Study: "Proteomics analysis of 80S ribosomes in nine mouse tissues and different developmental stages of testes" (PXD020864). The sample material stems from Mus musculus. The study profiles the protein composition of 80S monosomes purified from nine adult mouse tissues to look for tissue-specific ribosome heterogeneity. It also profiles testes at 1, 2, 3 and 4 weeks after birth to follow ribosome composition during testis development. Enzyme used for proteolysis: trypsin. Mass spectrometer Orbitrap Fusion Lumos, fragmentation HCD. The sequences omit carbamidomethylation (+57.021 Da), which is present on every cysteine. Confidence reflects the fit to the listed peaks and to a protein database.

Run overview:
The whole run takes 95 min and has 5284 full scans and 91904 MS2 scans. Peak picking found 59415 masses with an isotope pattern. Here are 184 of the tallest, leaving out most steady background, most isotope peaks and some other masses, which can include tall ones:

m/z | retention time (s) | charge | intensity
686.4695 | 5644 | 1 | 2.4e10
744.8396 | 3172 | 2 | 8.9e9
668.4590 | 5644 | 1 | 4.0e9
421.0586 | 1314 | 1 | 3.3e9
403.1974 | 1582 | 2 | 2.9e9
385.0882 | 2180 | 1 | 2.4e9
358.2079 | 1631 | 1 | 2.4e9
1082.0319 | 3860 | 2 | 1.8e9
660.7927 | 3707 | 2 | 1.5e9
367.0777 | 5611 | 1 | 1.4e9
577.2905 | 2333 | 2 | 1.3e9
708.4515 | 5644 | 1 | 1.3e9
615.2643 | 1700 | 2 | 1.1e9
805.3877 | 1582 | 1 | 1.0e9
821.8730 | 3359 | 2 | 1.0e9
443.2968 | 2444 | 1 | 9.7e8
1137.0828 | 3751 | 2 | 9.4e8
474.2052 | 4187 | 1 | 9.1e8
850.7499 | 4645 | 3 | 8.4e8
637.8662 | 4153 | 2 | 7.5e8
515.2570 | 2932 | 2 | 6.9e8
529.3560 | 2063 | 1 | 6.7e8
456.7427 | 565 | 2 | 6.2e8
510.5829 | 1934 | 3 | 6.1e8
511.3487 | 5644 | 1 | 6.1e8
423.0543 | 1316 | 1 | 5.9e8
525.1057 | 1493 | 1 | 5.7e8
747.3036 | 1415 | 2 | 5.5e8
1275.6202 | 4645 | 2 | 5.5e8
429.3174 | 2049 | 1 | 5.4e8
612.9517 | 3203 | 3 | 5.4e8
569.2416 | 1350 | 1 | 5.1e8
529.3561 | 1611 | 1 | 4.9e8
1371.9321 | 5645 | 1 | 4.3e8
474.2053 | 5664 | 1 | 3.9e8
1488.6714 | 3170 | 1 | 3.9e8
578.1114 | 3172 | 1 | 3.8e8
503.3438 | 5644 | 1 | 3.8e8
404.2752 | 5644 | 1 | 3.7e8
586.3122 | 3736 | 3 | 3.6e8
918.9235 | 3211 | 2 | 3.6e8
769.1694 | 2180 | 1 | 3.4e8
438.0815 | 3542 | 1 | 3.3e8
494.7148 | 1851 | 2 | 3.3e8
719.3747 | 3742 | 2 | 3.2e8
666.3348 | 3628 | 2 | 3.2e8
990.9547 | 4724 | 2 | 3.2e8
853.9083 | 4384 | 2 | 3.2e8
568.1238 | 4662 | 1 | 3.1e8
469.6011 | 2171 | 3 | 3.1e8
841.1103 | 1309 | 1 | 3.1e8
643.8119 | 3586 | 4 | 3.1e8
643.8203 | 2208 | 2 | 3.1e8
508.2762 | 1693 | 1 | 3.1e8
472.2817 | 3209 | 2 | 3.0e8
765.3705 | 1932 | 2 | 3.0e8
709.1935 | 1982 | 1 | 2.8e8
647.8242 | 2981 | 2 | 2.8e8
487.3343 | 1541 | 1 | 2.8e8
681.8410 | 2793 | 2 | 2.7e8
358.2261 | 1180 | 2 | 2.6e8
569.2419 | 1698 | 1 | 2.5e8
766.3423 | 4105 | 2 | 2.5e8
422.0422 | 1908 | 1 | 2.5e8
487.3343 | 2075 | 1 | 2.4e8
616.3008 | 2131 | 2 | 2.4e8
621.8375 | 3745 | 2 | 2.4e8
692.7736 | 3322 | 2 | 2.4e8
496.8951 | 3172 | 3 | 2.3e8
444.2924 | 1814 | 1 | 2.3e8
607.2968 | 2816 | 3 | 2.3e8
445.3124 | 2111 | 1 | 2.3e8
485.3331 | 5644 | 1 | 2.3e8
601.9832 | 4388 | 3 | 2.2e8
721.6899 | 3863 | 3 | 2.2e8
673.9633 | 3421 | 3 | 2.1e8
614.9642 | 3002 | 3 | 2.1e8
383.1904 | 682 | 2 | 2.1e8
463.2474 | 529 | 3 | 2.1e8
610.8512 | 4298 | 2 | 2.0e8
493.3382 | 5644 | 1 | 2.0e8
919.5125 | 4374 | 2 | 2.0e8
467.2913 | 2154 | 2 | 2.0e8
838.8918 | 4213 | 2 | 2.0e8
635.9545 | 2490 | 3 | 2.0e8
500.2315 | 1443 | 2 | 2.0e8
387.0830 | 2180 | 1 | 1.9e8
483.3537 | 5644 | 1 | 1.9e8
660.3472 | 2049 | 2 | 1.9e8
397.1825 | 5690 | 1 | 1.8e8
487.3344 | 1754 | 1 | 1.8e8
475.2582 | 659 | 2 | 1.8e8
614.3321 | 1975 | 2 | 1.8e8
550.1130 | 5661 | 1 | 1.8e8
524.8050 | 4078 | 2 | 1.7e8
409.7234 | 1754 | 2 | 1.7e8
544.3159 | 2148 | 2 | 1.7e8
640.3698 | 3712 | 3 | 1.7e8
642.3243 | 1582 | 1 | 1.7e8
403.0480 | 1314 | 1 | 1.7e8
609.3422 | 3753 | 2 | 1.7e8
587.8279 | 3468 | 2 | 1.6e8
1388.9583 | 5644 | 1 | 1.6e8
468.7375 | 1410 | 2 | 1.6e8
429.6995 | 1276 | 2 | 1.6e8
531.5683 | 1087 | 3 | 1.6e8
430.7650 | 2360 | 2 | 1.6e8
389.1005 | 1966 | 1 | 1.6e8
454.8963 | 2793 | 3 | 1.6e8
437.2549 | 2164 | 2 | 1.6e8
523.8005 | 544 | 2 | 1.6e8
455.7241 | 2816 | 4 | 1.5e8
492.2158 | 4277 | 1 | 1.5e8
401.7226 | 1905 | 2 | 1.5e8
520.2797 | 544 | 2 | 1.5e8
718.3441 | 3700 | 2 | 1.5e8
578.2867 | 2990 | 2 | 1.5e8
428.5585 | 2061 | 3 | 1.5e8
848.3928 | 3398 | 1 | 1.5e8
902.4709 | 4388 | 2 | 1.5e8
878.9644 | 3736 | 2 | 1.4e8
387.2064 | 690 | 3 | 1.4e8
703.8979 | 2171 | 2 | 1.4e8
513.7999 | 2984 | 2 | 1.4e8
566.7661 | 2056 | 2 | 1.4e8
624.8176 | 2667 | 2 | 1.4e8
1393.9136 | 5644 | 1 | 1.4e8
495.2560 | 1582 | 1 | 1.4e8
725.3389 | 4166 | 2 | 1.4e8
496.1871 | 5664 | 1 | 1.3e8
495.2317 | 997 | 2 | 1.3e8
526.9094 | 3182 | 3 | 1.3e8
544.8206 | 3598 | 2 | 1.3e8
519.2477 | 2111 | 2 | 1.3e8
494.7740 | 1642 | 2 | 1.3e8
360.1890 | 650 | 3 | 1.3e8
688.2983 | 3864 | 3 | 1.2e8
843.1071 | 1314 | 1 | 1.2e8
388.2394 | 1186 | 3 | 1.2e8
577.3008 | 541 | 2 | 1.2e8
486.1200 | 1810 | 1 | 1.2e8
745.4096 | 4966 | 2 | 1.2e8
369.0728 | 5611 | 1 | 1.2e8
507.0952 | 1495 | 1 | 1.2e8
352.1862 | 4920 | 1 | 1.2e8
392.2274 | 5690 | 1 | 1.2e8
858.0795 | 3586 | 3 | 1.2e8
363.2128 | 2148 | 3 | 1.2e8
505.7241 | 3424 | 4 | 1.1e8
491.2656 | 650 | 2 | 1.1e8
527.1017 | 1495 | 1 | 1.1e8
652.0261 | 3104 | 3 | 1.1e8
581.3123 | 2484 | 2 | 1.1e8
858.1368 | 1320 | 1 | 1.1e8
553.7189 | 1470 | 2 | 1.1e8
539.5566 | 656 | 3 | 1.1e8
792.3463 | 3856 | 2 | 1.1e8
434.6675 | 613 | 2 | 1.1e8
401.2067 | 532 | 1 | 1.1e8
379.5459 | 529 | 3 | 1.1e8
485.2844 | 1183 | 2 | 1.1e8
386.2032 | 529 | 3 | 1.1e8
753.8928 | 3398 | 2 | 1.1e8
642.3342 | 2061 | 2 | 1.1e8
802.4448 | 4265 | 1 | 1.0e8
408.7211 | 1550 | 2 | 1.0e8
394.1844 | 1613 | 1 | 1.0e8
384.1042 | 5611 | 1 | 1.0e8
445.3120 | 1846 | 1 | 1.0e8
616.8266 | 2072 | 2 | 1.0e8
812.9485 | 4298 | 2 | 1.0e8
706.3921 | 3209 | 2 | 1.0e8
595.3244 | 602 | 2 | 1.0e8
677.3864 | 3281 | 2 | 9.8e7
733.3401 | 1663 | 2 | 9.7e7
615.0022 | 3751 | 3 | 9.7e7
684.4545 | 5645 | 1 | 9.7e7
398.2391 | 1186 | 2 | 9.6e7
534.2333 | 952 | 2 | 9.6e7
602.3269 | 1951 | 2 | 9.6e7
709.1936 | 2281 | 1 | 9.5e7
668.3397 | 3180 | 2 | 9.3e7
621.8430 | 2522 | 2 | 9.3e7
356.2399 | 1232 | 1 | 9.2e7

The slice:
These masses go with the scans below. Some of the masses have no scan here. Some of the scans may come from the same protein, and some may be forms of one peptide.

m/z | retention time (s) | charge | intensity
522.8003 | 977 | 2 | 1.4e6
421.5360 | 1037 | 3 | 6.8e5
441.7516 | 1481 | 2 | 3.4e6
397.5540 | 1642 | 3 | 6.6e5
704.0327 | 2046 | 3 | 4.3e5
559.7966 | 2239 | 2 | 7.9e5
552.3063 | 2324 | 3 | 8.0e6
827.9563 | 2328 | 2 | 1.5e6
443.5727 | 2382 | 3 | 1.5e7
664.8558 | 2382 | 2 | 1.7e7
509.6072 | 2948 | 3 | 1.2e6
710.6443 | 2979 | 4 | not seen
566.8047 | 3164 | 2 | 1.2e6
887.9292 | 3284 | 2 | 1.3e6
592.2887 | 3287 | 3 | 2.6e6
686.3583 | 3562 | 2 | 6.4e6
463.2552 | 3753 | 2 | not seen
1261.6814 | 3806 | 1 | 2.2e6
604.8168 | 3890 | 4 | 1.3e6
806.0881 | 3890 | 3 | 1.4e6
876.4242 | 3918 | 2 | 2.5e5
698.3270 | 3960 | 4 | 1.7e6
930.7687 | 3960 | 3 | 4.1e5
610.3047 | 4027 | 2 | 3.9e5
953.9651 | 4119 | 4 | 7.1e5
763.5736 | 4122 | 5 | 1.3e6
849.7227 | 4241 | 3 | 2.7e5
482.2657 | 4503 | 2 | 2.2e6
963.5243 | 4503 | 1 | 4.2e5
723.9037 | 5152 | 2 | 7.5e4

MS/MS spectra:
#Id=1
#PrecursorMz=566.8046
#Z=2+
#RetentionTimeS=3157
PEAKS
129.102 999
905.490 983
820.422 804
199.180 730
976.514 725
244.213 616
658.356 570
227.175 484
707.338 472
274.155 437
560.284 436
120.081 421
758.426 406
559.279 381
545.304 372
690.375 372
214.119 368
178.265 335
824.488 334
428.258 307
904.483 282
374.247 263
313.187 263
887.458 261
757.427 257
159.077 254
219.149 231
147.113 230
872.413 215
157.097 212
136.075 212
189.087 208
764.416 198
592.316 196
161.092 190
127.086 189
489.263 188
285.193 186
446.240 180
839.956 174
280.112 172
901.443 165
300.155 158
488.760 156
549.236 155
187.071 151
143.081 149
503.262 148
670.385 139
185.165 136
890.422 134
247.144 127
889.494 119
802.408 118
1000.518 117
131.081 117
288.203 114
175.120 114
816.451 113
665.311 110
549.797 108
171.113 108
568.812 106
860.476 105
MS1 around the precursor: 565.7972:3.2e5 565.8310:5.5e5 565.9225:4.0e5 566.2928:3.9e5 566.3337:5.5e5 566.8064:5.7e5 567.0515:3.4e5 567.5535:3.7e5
Peak labels: 147.11 y1 +K, 592.32 y5, 707.34 y6 +D, 820.42 y7 +L, 976.51 y9 +GV, 488.76 y9++, 157.10 b1 +[+43.0058]-I, 214.12 b2 +G, 313.19 b3 +V, 446.24 y4-NH3, 802.41 y7-H2O, 129.10 a1, 285.19 a3, 489.26 y9++ 13C
Best hit: [+43.0058]-IGVLDEGKMK (likely)

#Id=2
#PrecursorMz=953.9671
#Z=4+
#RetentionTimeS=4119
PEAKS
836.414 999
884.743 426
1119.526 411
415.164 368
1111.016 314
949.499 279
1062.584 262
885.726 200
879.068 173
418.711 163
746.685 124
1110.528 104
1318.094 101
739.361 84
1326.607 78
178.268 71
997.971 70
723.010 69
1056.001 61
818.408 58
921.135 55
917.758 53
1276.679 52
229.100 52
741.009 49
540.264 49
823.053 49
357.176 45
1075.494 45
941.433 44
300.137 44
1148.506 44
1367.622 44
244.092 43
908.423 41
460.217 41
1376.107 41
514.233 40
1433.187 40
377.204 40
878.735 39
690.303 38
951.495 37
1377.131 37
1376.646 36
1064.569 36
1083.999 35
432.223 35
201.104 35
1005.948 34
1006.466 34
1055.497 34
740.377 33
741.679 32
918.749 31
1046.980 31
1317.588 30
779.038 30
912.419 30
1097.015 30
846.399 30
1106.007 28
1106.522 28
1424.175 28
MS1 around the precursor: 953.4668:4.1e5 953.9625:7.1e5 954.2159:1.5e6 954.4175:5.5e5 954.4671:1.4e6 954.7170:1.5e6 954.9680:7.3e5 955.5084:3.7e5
Peak labels: 377.20 y3 +TEK, 540.26 y4 +Y, 739.36 y7 +GAA, 836.41 y8 +P, 418.71 y8++, 949.50 y9 +L, 1062.58 y10 +I, 1276.68 y12 +DV, 244.09 b2 +QD, 357.18 b3 +L, 1005.95 b17++, 1055.50 b18++ +V, 1084.00 b19++ +G, 723.01 b19+++, 1119.53 b20++ +A, 746.69 b20+++, 779.04 b21+++ +P, 846.40 b23+++ +MA, 1326.61 b24++ +D, 884.74 b24+++, 917.76 b25+++ +V, 818.41 y8-H2O, 1046.98 b18-NH3++, 1075.49 b19-NH3++, 1110.53 b20-H2O++, 1111.02 b20-NH3++, 1317.59 b24-H2O++, 1318.09 b24-NH3++, 1367.62 b25-NH3++, 1424.18 b26-NH3++, 201.10 internal-PM-CO, 229.10 internal-PM, 300.14 internal-APM, 415.16 internal-PMAD, 460.22 internal-PGAAY, 514.23 internal-PMADV, 1056.00 b18++ 13C
Best hit: QDLPKDCFIVYQGHHGDVGAPMADVILPGAAYTEK (probable)

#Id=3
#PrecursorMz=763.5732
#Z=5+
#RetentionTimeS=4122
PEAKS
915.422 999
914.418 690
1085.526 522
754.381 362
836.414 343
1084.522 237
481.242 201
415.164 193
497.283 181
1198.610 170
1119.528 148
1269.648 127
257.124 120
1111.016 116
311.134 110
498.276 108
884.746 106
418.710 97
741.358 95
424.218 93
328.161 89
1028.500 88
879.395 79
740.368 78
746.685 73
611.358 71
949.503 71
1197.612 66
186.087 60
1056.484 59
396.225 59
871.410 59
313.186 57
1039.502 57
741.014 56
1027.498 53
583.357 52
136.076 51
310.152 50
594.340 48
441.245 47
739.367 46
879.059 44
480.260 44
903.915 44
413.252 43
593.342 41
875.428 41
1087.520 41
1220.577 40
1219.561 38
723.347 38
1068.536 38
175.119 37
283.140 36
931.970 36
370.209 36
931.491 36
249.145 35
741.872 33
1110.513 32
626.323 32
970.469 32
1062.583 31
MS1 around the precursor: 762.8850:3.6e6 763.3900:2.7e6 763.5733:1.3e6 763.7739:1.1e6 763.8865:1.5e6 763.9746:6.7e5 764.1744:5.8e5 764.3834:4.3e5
Peak labels: 739.37 y7, 836.41 y8 +P, 418.71 y8++, 949.50 y9 +L, 1062.58 y10 +I, 1039.50 y29+++, 1119.53 b20++, 746.69 b20+++, 884.75 b24+++, 931.49 y9-H2O, 1198.61 b10-H2O, 1110.51 b20-H2O++, 1111.02 b20-NH3++, 136.08 imm(Y), 740.37 y7 13C
Best hit: QDLPKDCFIVYQGHHGDVGAPMADVILPGAAYTEK as its M+1 isotope (possible)

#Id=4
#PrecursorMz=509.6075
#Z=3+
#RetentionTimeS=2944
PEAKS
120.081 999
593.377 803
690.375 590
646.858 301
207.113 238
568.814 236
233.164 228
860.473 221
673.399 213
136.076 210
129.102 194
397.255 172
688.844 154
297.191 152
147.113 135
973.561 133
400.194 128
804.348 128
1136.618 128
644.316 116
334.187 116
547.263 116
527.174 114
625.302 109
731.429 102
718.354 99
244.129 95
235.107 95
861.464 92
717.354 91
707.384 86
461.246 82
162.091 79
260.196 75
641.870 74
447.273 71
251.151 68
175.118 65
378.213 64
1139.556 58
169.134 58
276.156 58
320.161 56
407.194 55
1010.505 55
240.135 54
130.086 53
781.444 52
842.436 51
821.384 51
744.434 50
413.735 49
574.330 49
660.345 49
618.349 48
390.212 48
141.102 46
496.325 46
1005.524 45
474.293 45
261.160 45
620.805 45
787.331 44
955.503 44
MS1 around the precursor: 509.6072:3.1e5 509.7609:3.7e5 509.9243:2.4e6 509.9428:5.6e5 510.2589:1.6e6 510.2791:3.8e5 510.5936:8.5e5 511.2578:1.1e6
Peak labels: 147.11 y1 +K, 276.16 y2 +E, 474.29 y4 +VV, 731.43 y6 +KE, 860.47 y7 +E, 973.56 y8 +L, 1136.62 y9 +Y, 568.81 y9++, 618.35 y10++ +V, 646.86 y11++ +G, 690.38 y12++ +S, 235.11 b2 +FS, 129.10 y1-H2O, 130.09 y1-NH3, 207.11 a2, 244.13 internal-SGV, 320.16 internal-GVY, 407.19 internal-SGVY, 120.08 imm(F), 136.08 imm(Y)
Best hit: FSGVYLEKEVVEK (confident)

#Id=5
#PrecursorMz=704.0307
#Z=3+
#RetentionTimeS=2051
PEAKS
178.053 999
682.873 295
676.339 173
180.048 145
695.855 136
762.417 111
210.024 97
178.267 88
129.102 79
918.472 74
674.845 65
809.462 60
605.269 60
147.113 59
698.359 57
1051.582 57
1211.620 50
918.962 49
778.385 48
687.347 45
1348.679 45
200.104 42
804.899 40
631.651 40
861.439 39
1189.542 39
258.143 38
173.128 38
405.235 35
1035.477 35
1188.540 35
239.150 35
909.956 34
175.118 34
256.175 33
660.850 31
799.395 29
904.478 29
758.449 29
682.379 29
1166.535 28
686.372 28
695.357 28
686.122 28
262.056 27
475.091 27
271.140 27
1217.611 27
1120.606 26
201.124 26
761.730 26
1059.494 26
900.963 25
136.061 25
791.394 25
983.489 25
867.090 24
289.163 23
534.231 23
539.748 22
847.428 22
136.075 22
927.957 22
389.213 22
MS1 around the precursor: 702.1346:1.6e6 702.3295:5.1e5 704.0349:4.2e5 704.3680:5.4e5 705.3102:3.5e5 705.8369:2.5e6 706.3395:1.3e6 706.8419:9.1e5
Peak labels: 147.11 y1 +K, 389.21 y3 +NQ, 762.42 y6 +PYL, 1059.49 y8 +CH, 1188.54 y9 +E, 927.96 y15++, 256.18 b2 +VR, 809.46 b7, 405.24 b7++, 1051.58 b9 +IE, 1211.62 b10 +C, 1348.68 b11 +H, 674.85 b11++, 804.90 b13++ +PY, 861.44 b14++ +L, 918.47 b15++ +N, 129.10 y1-H2O, 258.14 y2-NH3, 918.96 y15-H2O++, 239.15 b2-NH3, 909.96 b15-NH3++, 698.36 precursor-NH3+++, 136.08 imm(Y), 1189.54 y9 13C
Best hit: VRPITNQIECHPYLNQK (confident)

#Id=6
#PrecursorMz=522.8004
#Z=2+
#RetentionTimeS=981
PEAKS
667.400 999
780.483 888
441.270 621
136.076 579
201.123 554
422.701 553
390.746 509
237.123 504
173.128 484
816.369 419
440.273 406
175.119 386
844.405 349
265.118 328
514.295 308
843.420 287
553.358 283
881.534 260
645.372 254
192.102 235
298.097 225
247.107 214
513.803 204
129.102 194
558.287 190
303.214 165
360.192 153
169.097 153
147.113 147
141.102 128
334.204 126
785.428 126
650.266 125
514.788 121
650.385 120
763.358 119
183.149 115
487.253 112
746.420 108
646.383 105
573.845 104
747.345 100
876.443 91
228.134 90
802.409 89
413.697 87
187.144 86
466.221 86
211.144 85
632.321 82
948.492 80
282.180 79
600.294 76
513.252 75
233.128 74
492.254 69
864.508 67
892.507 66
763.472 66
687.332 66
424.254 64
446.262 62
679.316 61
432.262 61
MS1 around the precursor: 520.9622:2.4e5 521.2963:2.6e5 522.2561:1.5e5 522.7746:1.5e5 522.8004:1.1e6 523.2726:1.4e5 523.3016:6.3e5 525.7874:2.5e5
Peak labels: 175.12 y1 +R, 303.21 y2 +K, 440.27 y3 +H, 553.36 y4 +I, 667.40 y5 +N, 334.20 y5++, 780.48 y6 +I, 390.75 y6++, 881.53 y7 +T, 441.27 y7++, 265.12 b2 +YT, 864.51 y7-NH3, 432.26 y7-H2O++, 247.11 b2-H2O, 360.19 b3-H2O, 237.12 a2, 228.13 internal-IN, 136.08 imm(Y)
Best hit: YTINIHKR (confident)

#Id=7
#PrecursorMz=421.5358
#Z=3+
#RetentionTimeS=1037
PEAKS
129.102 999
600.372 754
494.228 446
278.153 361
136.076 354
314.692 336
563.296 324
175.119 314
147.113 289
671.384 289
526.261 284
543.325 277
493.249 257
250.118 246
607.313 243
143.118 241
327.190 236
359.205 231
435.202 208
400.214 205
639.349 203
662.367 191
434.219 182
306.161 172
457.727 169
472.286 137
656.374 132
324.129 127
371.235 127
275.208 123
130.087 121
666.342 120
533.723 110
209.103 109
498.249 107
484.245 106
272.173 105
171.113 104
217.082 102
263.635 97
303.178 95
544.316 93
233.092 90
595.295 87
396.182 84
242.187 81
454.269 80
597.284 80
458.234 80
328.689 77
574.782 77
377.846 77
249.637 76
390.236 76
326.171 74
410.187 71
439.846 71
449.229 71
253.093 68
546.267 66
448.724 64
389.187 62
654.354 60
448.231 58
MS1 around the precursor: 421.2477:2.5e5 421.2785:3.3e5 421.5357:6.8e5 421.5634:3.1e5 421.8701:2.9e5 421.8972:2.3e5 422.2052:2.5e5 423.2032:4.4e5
Peak labels: 175.12 y1 +R, 306.16 y2 +M, 435.20 y3 +E, 563.30 y4 +K, 662.37 y5 +V, 400.21 y6++ +H, 457.73 y7++ +D, 493.25 y8++ +A, 574.78 y9++ +Y, 209.10 y3-H2O++, 546.27 y4-NH3, 448.72 y7-H2O++, 484.25 y8-H2O++, 250.12 a2, 324.13 internal-ADH, 389.19 internal-KEM, 136.08 imm(Y), 449.23 y7-H2O++ 13C
Best hit: NYADHVKEMR (confident)

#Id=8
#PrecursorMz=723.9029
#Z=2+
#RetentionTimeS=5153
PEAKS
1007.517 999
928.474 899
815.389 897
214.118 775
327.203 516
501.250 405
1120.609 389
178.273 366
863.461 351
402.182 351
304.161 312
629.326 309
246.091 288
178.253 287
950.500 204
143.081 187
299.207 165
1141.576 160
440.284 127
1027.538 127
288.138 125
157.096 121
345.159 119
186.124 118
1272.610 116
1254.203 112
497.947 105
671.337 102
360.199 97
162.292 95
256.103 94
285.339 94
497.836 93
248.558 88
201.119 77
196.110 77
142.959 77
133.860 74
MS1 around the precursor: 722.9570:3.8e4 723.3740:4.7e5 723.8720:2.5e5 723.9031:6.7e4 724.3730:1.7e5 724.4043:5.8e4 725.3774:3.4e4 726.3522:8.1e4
Peak labels: 863.46 y7, 950.50 y8 +S, 1007.52 y9 +G, 1120.61 y10 +I, 143.08 b1 +[+43.0058]-V, 214.12 b2 +A, 327.20 b3 +L, 440.28 b4 +I, 196.11 b2-H2O, 186.12 a2, 299.21 a3
Best hit: [+43.0058]-VALIGSPVDLTYR (probable)

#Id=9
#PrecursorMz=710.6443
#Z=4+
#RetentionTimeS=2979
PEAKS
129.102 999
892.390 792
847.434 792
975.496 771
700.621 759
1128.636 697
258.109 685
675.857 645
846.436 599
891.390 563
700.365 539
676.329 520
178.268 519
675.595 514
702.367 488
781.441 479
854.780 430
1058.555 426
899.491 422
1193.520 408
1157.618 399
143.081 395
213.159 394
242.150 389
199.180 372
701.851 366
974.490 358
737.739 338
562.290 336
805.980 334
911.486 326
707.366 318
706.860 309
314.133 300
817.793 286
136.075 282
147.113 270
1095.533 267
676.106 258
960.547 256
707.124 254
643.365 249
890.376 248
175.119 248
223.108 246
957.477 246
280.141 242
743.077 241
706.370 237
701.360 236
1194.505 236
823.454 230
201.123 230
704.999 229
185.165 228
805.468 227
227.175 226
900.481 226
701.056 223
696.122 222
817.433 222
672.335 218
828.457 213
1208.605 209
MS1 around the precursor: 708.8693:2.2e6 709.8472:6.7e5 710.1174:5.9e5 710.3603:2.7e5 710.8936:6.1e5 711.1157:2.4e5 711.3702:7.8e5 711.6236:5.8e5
Peak labels: 147.11 y1 +K, 960.55 y9, 1128.64 y11 +PA, 805.47 y15++, 743.08 y20+++, 823.45 y22+++ +QI, 899.49 y24+++ +DL, 143.08 b2 +AA, 258.11 b3 +D, 129.10 y1-H2O, 847.43 b15-NH3++
Best hit: AADLQIQMTKEPQKKPAPSQALLFGK as its M+1 isotope (probable)

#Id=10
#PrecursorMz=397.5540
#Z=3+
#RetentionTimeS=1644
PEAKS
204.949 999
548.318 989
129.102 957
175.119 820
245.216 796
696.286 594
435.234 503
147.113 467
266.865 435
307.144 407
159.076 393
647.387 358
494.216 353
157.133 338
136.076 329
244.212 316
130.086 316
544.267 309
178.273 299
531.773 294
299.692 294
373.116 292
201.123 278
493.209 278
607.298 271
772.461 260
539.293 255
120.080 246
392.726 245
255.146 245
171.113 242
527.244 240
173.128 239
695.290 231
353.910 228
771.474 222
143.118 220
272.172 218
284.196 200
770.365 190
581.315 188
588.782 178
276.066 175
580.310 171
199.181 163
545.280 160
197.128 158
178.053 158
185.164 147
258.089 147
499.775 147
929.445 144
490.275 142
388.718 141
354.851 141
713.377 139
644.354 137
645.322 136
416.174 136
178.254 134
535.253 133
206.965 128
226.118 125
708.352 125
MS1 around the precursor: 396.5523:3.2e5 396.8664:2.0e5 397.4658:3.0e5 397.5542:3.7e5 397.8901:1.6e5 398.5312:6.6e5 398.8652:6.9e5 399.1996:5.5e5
Peak labels: 175.12 y1 +R, 272.17 y2 +P, 435.23 y3 +Y, 548.32 y4 +L, 647.39 y5 +V, 392.73 y6++ +H, 531.77 y8++ +FM, 544.27 b4, 255.15 y2-NH3, 527.24 b4-NH3, 416.17 internal-FMH, 120.08 imm(F), 136.08 imm(Y)
Best hit: KFMHVLYPR (confident)

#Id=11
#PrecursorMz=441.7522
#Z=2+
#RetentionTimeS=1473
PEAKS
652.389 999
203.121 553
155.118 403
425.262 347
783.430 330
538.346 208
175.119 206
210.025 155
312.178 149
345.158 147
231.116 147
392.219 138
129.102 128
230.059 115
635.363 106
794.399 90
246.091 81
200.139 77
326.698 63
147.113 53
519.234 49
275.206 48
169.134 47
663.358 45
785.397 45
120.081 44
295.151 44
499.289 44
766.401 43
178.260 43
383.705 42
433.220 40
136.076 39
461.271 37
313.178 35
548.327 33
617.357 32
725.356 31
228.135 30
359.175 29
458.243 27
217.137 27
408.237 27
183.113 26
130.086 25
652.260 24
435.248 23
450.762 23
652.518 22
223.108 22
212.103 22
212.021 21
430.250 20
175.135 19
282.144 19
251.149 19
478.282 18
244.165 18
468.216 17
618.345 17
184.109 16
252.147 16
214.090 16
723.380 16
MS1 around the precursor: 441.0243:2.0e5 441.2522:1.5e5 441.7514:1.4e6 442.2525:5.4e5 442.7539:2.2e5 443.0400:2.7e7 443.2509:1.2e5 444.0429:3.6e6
Peak labels: 175.12 y1 +R, 312.18 y2 +H, 425.26 y3 +L, 538.35 y4 +I, 652.39 y5 +N, 326.70 y5++, 783.43 y6 +M, 392.22 y6++, 231.12 b2 +VM, 345.16 b3 +N, 458.24 b4 +I, 295.15 y2-NH3, 408.24 y3-NH3, 635.36 y5-NH3, 766.40 y6-NH3, 383.71 y6-NH3++, 203.12 a2, 430.25 a4, 200.14 internal-NI-CO, 228.14 internal-NI, 246.09 internal-MN, 251.15 internal-LH, 359.18 internal-MNI
Best hit: VMNILHR (confident)

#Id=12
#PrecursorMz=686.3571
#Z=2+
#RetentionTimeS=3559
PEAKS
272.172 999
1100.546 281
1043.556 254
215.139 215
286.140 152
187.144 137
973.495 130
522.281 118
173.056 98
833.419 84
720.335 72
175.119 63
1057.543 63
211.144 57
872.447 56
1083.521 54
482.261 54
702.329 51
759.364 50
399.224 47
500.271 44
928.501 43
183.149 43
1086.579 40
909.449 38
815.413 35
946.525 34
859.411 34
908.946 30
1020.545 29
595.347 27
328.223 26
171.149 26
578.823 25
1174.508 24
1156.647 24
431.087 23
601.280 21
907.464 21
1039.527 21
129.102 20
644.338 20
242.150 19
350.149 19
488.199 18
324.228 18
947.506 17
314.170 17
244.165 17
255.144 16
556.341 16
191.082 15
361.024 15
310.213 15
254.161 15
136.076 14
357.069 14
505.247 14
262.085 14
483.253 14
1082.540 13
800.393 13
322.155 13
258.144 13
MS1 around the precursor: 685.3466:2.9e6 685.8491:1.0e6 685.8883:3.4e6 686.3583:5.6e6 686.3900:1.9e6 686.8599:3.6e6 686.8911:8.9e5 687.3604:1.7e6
Peak labels: 175.12 y1 +R, 272.17 y2 +P, 644.34 y5 +EKD, 759.36 y6 +D, 872.45 y7 +L, 973.50 y8 +T, 1086.58 y9 +L, 173.06 b1 +[+43.0058]-E, 286.14 b2 +L, 399.22 b3 +L, 500.27 b4 +T, 1100.55 b9, 254.16 y2-H2O, 255.14 y2-NH3, 482.26 b4-H2O, 595.35 b5-H2O, 1082.54 b9-H2O, 1083.52 b9-NH3, 258.14 a2, 187.14 internal-LT-CO, 215.14 internal-LT, 310.21 internal-LLT-H2O, 328.22 internal-LLT, 488.20 internal-DEKD
Best hit: [+43.0058]-ELLTLDEKDPR (probable)

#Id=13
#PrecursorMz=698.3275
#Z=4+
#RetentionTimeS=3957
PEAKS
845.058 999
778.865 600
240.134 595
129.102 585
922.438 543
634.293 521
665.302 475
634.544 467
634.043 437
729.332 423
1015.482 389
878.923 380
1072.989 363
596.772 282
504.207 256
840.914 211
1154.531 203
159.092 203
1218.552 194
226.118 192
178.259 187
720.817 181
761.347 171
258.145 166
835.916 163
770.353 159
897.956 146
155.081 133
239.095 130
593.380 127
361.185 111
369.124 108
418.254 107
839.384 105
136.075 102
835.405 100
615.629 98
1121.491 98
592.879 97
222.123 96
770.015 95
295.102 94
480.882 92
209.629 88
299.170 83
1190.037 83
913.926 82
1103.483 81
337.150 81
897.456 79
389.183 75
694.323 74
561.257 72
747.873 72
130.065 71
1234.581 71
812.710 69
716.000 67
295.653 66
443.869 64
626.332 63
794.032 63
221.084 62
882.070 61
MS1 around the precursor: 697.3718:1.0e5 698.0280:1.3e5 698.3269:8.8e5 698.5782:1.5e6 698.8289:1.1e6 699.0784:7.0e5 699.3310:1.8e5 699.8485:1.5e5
Peak labels: 418.25 y3 +RSR, 209.63 y3++, 295.65 y5++ +GD, 596.77 y10++, 665.30 y11++ +H, 443.87 y11+++, 729.33 y12++ +Q, 778.87 y13++ +V, 878.92 y15++ +SI, 922.44 y16++ +S, 1015.48 y17++ +W, 1072.99 y18++ +D, 1154.53 y19++ +Y, 770.02 y19+++, 1190.04 y20++ +A, 1218.55 y21++ +G, 812.71 y21+++, 845.06 y22+++ +P, 634.04 y22++++, 258.15 b2 +KE, 761.35 b7, 1121.49 b10 +WSS, 561.26 b10++, 1234.58 b11 +I, 835.41 b15++, 720.82 y12-NH3++, 770.35 y13-NH3++, 913.93 y16-NH3++, 240.13 b2-H2O, 1103.48 b10-H2O, 155.08 internal-PG, 226.12 internal-PGA, 389.18 internal-PGAY, 504.21 internal-PGAYD, 136.08 imm(Y), 159.09 imm(W), 634.29 y22++++ 13C, 634.54 y22++++ 13C2
Best hit: KEPGAYDWSSIVQHACELEGDRSR (confident)

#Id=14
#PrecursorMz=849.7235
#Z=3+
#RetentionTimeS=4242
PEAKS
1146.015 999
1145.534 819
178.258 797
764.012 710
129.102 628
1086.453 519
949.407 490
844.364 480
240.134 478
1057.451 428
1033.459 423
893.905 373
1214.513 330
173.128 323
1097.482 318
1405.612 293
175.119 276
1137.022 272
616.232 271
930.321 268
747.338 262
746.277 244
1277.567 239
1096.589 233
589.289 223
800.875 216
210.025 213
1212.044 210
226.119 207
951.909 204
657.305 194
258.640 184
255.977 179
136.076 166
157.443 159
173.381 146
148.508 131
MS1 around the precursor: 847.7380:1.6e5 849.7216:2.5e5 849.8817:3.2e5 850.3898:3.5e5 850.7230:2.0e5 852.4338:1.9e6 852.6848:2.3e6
Against scan 13, the neutral mass is about 243.13 Da lighter. Moved by the same mass, divided by the ion's charge: that scan's y3 to 175.12 (y1 here), y13++ to 657.31 (y11++ here), y16++ to 800.88 (y14++ here), y17++ to 893.91 (y15++ here), y22+++ to 764.01 (y20+++ here).
Peak labels: 175.12 y1 +R, 589.29 y5, 949.41 y8 +ACE, 1086.45 y9 +H, 1214.51 y10 +Q, 657.31 y11++ +V, 800.88 y14++ +SSI, 893.91 y15++ +W, 1145.53 y20++, 764.01 y20+++, 1137.02 y20-NH3++, 240.13 b2-H2O, 226.12 internal-PGA, 136.08 imm(Y)
Best hit: KEPGAYDWSSIVQHACELEGDR (probable)

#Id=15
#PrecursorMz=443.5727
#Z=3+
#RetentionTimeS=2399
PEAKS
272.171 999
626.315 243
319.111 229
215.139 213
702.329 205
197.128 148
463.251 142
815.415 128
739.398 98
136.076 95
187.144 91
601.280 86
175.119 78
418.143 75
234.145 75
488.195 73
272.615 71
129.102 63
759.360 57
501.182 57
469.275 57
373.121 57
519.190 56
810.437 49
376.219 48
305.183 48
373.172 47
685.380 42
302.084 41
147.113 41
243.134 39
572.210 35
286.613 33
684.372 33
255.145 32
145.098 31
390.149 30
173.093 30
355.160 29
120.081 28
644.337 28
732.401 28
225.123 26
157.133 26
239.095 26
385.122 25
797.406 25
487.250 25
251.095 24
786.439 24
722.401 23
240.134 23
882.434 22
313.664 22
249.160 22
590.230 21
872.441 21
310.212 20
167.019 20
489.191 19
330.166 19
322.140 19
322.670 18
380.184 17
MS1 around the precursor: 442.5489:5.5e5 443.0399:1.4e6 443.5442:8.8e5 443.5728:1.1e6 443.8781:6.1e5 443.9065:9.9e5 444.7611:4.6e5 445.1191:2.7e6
Relative to scan 12, this peptide measures about 43.00 Da lighter. The peaks in common include that scan's y1, y2, y5, y6 and y7. Shifted by that mass: scan 12's b2 to 243.13.
Peak labels: 175.12 y1 +R, 272.17 y2 +P, 644.34 y5 +EKD, 322.67 y5++, 759.36 y6 +D, 380.18 y6++, 872.44 y7 +L, 487.25 y8++ +T, 243.13 b2 +EL, 685.38 b6, 255.15 y2-NH3, 313.66 y5-H2O++, 225.12 b2-H2O, 463.25 b8-NH3++, 215.14 a2, 330.17 internal-TLD, 355.16 internal-DEK-H2O, 373.17 internal-DEK, 488.20 internal-DEKD
Best hit: ELLTLDEKDPR (confident)

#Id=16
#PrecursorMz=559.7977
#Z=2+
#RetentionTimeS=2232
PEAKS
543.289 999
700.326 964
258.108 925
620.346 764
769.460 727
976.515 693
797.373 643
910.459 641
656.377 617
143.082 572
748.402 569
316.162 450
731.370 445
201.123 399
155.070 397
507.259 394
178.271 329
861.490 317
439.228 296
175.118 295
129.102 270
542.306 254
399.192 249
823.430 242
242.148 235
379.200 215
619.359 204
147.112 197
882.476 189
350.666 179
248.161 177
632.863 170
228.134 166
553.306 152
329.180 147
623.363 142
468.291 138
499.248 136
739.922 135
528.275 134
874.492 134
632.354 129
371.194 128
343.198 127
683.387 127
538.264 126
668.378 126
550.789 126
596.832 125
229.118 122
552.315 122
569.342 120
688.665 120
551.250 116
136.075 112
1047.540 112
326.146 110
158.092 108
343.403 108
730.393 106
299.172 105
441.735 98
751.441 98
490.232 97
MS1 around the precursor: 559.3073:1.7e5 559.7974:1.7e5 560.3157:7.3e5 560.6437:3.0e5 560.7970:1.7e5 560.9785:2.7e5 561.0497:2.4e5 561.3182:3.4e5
Peak labels: 147.11 y1 +K, 248.16 y2 +T, 379.20 y3 +M, 507.26 y4 +Q, 620.35 y5 +I, 748.40 y6 +Q, 861.49 y7 +L, 976.52 y8 +D, 1047.54 y9 +A, 143.08 b2 +AA, 258.11 b3 +D, 371.19 b4 +L, 499.25 b5 +Q, 129.10 y1-H2O, 490.23 y4-NH3, 730.39 y6-H2O, 731.37 y6-NH3, 343.20 a4, 550.79 precursor-H2O++
Best hit: AADLQIQMTK (confident)

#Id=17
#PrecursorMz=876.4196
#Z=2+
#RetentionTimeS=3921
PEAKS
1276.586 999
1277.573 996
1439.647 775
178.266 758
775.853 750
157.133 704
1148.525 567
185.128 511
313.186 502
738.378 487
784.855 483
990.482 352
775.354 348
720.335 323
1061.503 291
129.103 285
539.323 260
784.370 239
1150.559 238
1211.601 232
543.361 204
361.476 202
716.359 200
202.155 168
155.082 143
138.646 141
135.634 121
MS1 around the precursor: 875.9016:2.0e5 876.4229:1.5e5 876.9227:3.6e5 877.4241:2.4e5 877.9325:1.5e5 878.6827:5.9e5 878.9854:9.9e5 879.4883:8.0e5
Peak labels: 738.38 y5, 1061.50 y8 +AHD, 1148.53 y9 +S, 1276.59 y11 +GA, 1439.65 y12 +Y, 720.34 y12++, 784.37 y13++ +Q, 185.13 b2 +AI, 313.19 b3 +Q, 775.35 y13-H2O++, 775.85 y13-NH3++, 157.13 a2
Best hit: AIQYGASAHDWMFRV (probable)

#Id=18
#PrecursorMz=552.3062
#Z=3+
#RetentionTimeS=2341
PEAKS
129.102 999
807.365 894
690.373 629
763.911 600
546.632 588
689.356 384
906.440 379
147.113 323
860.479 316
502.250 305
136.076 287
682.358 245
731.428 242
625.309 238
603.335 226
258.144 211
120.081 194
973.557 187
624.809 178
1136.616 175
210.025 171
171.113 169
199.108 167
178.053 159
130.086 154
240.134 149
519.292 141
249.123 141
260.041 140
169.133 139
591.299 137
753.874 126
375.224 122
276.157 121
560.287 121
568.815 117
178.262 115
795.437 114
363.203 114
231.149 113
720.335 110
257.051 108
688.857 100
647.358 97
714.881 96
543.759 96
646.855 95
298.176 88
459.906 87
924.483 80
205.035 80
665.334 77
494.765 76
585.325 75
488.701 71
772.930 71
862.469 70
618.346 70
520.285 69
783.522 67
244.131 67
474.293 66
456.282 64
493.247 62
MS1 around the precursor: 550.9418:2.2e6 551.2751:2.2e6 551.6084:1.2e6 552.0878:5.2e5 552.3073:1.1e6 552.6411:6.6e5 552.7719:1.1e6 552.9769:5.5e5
Relative to scan 4, this peptide measures about 128.10 Da heavier. The peaks in common include that scan's y4, y6, y7, y8, y9, y9++, y10++ and y11++. Shifted by that mass: scan 4's b2 to 363.20 (b3 here).
Peak labels: 147.11 y1 +K, 276.16 y2 +E, 375.22 y3 +V, 474.29 y4 +V, 603.34 y5 +E, 731.43 y6 +K, 860.48 y7 +E, 973.56 y8 +L, 1136.62 y9 +Y, 568.82 y9++, 618.35 y10++ +V, 646.86 y11++ +G, 763.91 y13++ +FS, 363.20 b3 +KFS, 519.29 b5 +GV, 682.36 b6 +Y, 795.44 b7 +L, 924.48 b8 +E, 690.37 b12++, 129.10 y1-H2O, 130.09 y1-NH3, 258.14 y2-H2O, 456.28 y4-H2O, 585.33 y5-H2O, 665.33 b6-NH3, 546.63 precursor-NH3+++, 244.13 internal-SGV, 120.08 imm(F), 136.08 imm(Y), 647.36 y11++ 13C
Best hit: KFSGVYLEKEVVEK (confident)
Likely also present: TPVSEDMLGR [z=2] - 199.11 b2, 298.18 b3, 720.34 y6, 807.37 y7, 906.44 y8

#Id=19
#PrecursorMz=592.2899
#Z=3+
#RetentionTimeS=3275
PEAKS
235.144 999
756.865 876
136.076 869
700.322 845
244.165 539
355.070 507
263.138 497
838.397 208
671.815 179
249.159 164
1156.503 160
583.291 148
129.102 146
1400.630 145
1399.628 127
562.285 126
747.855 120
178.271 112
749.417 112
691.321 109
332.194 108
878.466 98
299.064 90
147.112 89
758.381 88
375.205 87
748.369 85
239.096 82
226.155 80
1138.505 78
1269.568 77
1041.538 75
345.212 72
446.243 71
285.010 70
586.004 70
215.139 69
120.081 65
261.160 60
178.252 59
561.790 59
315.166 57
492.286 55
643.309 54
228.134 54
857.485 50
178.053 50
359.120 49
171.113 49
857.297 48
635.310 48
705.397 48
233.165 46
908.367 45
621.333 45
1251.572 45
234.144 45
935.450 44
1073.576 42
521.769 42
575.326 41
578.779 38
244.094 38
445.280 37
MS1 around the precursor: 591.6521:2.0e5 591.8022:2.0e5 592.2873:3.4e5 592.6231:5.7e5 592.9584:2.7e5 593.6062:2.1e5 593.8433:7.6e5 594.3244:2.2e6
Peak labels: 147.11 y1 +K, 244.17 y2 +P, 345.21 y3 +T, 492.29 y4 +F, 621.33 y5 +E, 749.42 y6 +K, 878.47 y7 +E, 1041.54 y8 +Y, 578.78 y9++ +D, 643.31 y10++ +E, 671.82 y11++ +G, 1399.63 y12 +G, 700.32 y12++, 756.87 y13++ +I, 838.40 y14++ +Y, 263.14 b2 +VY, 129.10 y1-H2O, 226.16 y2-H2O, 691.32 y12-H2O++, 747.86 y13-H2O++, 235.14 a2, 171.11 internal-IG, 228.13 internal-IGG, 244.09 internal-GGE, 359.12 internal-GGED, 120.08 imm(F), 136.08 imm(Y), 1400.63 y12 13C
Best hit: VYIGGEDYEKEFTPK (confident)

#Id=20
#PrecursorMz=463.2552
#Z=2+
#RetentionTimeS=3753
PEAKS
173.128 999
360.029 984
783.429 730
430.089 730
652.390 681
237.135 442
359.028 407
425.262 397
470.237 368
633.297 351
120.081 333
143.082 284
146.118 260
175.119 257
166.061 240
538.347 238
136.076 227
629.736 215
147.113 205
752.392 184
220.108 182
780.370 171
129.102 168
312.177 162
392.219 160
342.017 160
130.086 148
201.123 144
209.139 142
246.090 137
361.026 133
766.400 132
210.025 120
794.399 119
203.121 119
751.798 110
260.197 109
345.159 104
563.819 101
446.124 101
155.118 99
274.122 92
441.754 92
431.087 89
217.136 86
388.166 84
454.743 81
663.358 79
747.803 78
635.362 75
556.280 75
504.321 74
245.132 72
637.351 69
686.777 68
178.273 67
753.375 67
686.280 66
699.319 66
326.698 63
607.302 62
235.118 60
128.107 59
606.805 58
Relative to scan 11, the neutral mass is about 43.01 Da heavier. Recurring here: that scan's y1, y2, y3, y4, y5, y5++, y6 and y6++. Moved by the same mass: that scan's b2 to 274.12, b3 to 388.17.
Peak labels: 175.12 y1 +R, 312.18 y2 +H, 425.26 y3 +L, 538.35 y4 +I, 652.39 y5 +N, 326.70 y5++, 783.43 y6 +M, 392.22 y6++, 143.08 b1 +[+43.0058]-V, 274.12 b2 +M, 388.17 b3 +N, 635.36 y5-NH3, 766.40 y6-NH3, 454.74 precursor-NH3++
Best hit: [+43.0058]-VMNILHR (probable)

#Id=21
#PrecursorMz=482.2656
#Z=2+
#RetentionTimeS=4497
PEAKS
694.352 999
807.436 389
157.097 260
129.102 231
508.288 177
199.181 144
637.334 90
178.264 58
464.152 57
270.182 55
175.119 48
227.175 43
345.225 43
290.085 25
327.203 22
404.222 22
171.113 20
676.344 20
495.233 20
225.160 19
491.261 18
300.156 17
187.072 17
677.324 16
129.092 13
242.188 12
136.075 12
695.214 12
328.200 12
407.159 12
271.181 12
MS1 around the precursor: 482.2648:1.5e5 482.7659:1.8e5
Peak labels: 175.12 y1 +R, 345.23 y3 +GL, 508.29 y4 +Y, 637.33 y5 +E, 694.35 y6 +G, 807.44 y7 +I, 404.22 y7++, 157.10 b1 +[+43.0058]-L, 270.18 b2 +I, 327.20 b3 +G, 328.20 y3-NH3, 491.26 y4-NH3, 676.34 y6-H2O, 677.32 y6-NH3, 129.10 a1, 242.19 a2, 171.11 internal-IG, 187.07 internal-GE, 300.16 internal-IGE, 407.16 internal-GEYG, 136.08 imm(Y)
Best hit: [+43.0058]-LIGEYGLR (probable)

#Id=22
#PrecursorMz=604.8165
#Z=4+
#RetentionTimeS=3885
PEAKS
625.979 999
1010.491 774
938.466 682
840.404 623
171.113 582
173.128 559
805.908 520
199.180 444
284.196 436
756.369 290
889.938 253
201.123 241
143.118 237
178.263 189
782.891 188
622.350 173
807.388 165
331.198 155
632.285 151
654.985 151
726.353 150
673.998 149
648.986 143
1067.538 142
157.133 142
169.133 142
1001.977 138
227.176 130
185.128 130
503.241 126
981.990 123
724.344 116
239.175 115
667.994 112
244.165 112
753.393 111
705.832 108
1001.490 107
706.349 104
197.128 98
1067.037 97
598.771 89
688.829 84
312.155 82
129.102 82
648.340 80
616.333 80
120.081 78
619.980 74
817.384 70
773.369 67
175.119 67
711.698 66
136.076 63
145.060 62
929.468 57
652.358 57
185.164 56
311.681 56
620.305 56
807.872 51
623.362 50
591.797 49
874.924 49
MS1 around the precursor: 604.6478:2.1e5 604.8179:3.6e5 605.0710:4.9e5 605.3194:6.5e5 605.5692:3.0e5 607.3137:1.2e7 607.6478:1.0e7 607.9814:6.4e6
Peak labels: 244.17 y2 +PK, 331.20 y3 +S, 503.24 y5 +GD, 616.33 y6 +L, 753.39 y7 +H, 726.35 y12++, 782.89 y13++ +L, 840.40 y14++ +D, 889.94 y15++ +V, 938.47 y16++ +P, 625.98 y16+++, 981.99 y17++ +S, 654.99 y17+++, 1010.49 y18++ +G, 674.00 y18+++, 1067.04 y19++ +I, 711.70 y19+++, 171.11 b2 +VA, 284.20 b3 +L, 129.10 y1-H2O, 929.47 y16-H2O++, 1001.49 y18-H2O++, 1001.98 y18-NH3++, 143.12 a2, 145.06 internal-GS, 157.13 internal-AL-CO, 169.13 internal-PV-CO, 185.13 internal-AL, 197.13 internal-PV, 199.18 internal-LI-CO, 227.18 internal-LI, 312.16 internal-PVD, 136.08 imm(Y), 1067.54 y19++ 13C
Best hit: VALIGSPVDLTYRYDHLGDSPK (confident)

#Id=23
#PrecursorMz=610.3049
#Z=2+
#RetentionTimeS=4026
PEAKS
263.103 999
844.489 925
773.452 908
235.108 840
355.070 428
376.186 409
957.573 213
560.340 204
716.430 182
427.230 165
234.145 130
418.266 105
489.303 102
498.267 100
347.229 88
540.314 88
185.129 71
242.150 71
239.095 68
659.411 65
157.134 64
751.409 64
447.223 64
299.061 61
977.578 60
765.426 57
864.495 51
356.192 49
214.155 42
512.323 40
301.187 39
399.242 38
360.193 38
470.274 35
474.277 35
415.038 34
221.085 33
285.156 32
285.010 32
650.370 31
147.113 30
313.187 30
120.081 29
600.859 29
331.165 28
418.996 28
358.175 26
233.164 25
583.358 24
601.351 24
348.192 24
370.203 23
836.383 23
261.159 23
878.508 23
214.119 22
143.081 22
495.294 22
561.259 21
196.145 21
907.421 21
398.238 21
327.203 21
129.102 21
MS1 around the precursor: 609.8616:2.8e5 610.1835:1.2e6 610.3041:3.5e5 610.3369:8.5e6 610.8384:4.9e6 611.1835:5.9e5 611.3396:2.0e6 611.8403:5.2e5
Peak labels: 147.11 y1 +K, 474.28 y4 +PVM, 836.38 y7 +CAM, 907.42 y8 +A, 143.08 b1 +[+43.0058]-V, 242.15 b2 +V, 313.19 b3 +A, 129.10 y1-H2O, 360.19 y3-NH3, 214.16 a2
Best hit: [+43.0058]-VVAACAMPVMK (unlikely)

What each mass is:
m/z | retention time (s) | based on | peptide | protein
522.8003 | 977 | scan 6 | YTINIHKR | Rpl31
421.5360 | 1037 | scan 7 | NYADHVKEMR | Fahd1
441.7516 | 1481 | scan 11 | VMNILHR | Ndufs1
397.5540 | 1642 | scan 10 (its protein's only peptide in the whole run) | KFMHVLYPR | Yipf6 (rests on one peptide)
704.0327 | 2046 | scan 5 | VRPITNQIECHPYLNQK | Akr1e2
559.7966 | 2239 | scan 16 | AADLQIQMTK | Bcat2
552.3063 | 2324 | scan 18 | KFSGVYLEKEVVEK | Inmt
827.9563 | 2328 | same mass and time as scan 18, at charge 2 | KFSGVYLEKEVVEK | Inmt
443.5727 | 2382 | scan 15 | ELLTLDEKDPR | Rps9
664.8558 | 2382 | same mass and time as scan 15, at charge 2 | ELLTLDEKDPR | Rps9
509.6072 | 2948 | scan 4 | FSGVYLEKEVVEK | Inmt
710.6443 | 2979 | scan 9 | AADLQIQMTKEPQKKPAPSQALLFGK as its M+1 isotope | Bcat2
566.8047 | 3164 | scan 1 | [+43.0058]-IGVLDEGKMK (uncertain) | Rps9, if the peptide is right
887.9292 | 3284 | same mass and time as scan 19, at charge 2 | VYIGGEDYEKEFTPK | Inmt
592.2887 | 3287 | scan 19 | VYIGGEDYEKEFTPK | Inmt
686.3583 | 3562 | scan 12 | [+43.0058]-ELLTLDEKDPR | Rps9
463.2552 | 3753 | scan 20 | [+43.0058]-VMNILHR | Ndufs1
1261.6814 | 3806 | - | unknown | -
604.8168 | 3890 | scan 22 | VALIGSPVDLTYRYDHLGDSPK | Ndufs1
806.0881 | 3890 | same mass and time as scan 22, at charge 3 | VALIGSPVDLTYRYDHLGDSPK | Ndufs1
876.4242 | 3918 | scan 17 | AIQYGASAHDWMFRV | Bcat2
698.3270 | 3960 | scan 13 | KEPGAYDWSSIVQHACELEGDRSR | Inmt
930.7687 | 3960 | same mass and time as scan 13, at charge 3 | KEPGAYDWSSIVQHACELEGDRSR | Inmt
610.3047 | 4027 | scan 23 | [+43.0058]-VVAACAMPVMK (only a guess) | Ndufs1, if the peptide is right
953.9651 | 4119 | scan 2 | QDLPKDCFIVYQGHHGDVGAPMADVILPGAAYTEK | Ndufs1
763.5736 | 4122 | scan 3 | QDLPKDCFIVYQGHHGDVGAPMADVILPGAAYTEK as its M+1 isotope (uncertain) | Ndufs1, if the peptide is right
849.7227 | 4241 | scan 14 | KEPGAYDWSSIVQHACELEGDR | Inmt
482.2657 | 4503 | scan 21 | [+43.0058]-LIGEYGLR | Rps9
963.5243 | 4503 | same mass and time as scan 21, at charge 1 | [+43.0058]-LIGEYGLR | Rps9
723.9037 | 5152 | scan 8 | [+43.0058]-VALIGSPVDLTYR | Ndufs1

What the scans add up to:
- Scans 2, 8, 11, 20 and 22: 4 peptides of NADH-ubiquinone oxidoreductase 75 kDa subunit, mitochondrial (Ndufs1, Q91VD9). These scans cover residues 429-450, 512-518 and 558-592 of its 727 residues. Scans 3 and 23 may belong here too.
- Scans 4, 13, 14, 18 and 19: 5 peptides of Indolethylamine N-methyltransferase (Inmt, P40936). These scans cover residues 5-19, 101-124 and 211-224 of its 264 residues.
- Scans 9, 16 and 17: 3 peptides of Branched-chain-amino-acid aminotransferase, mitochondrial (Bcat2, O35855). These scans cover residues 34-59 and 379-393 of its 393 residues.
- Scans 12, 15 and 21: 2 peptides of Small ribosomal subunit protein uS4 (Rps9, Q6ZWN5). These scans cover residues 31-38 and 59-69 of its 194 residues. Scan 1 may belong here too.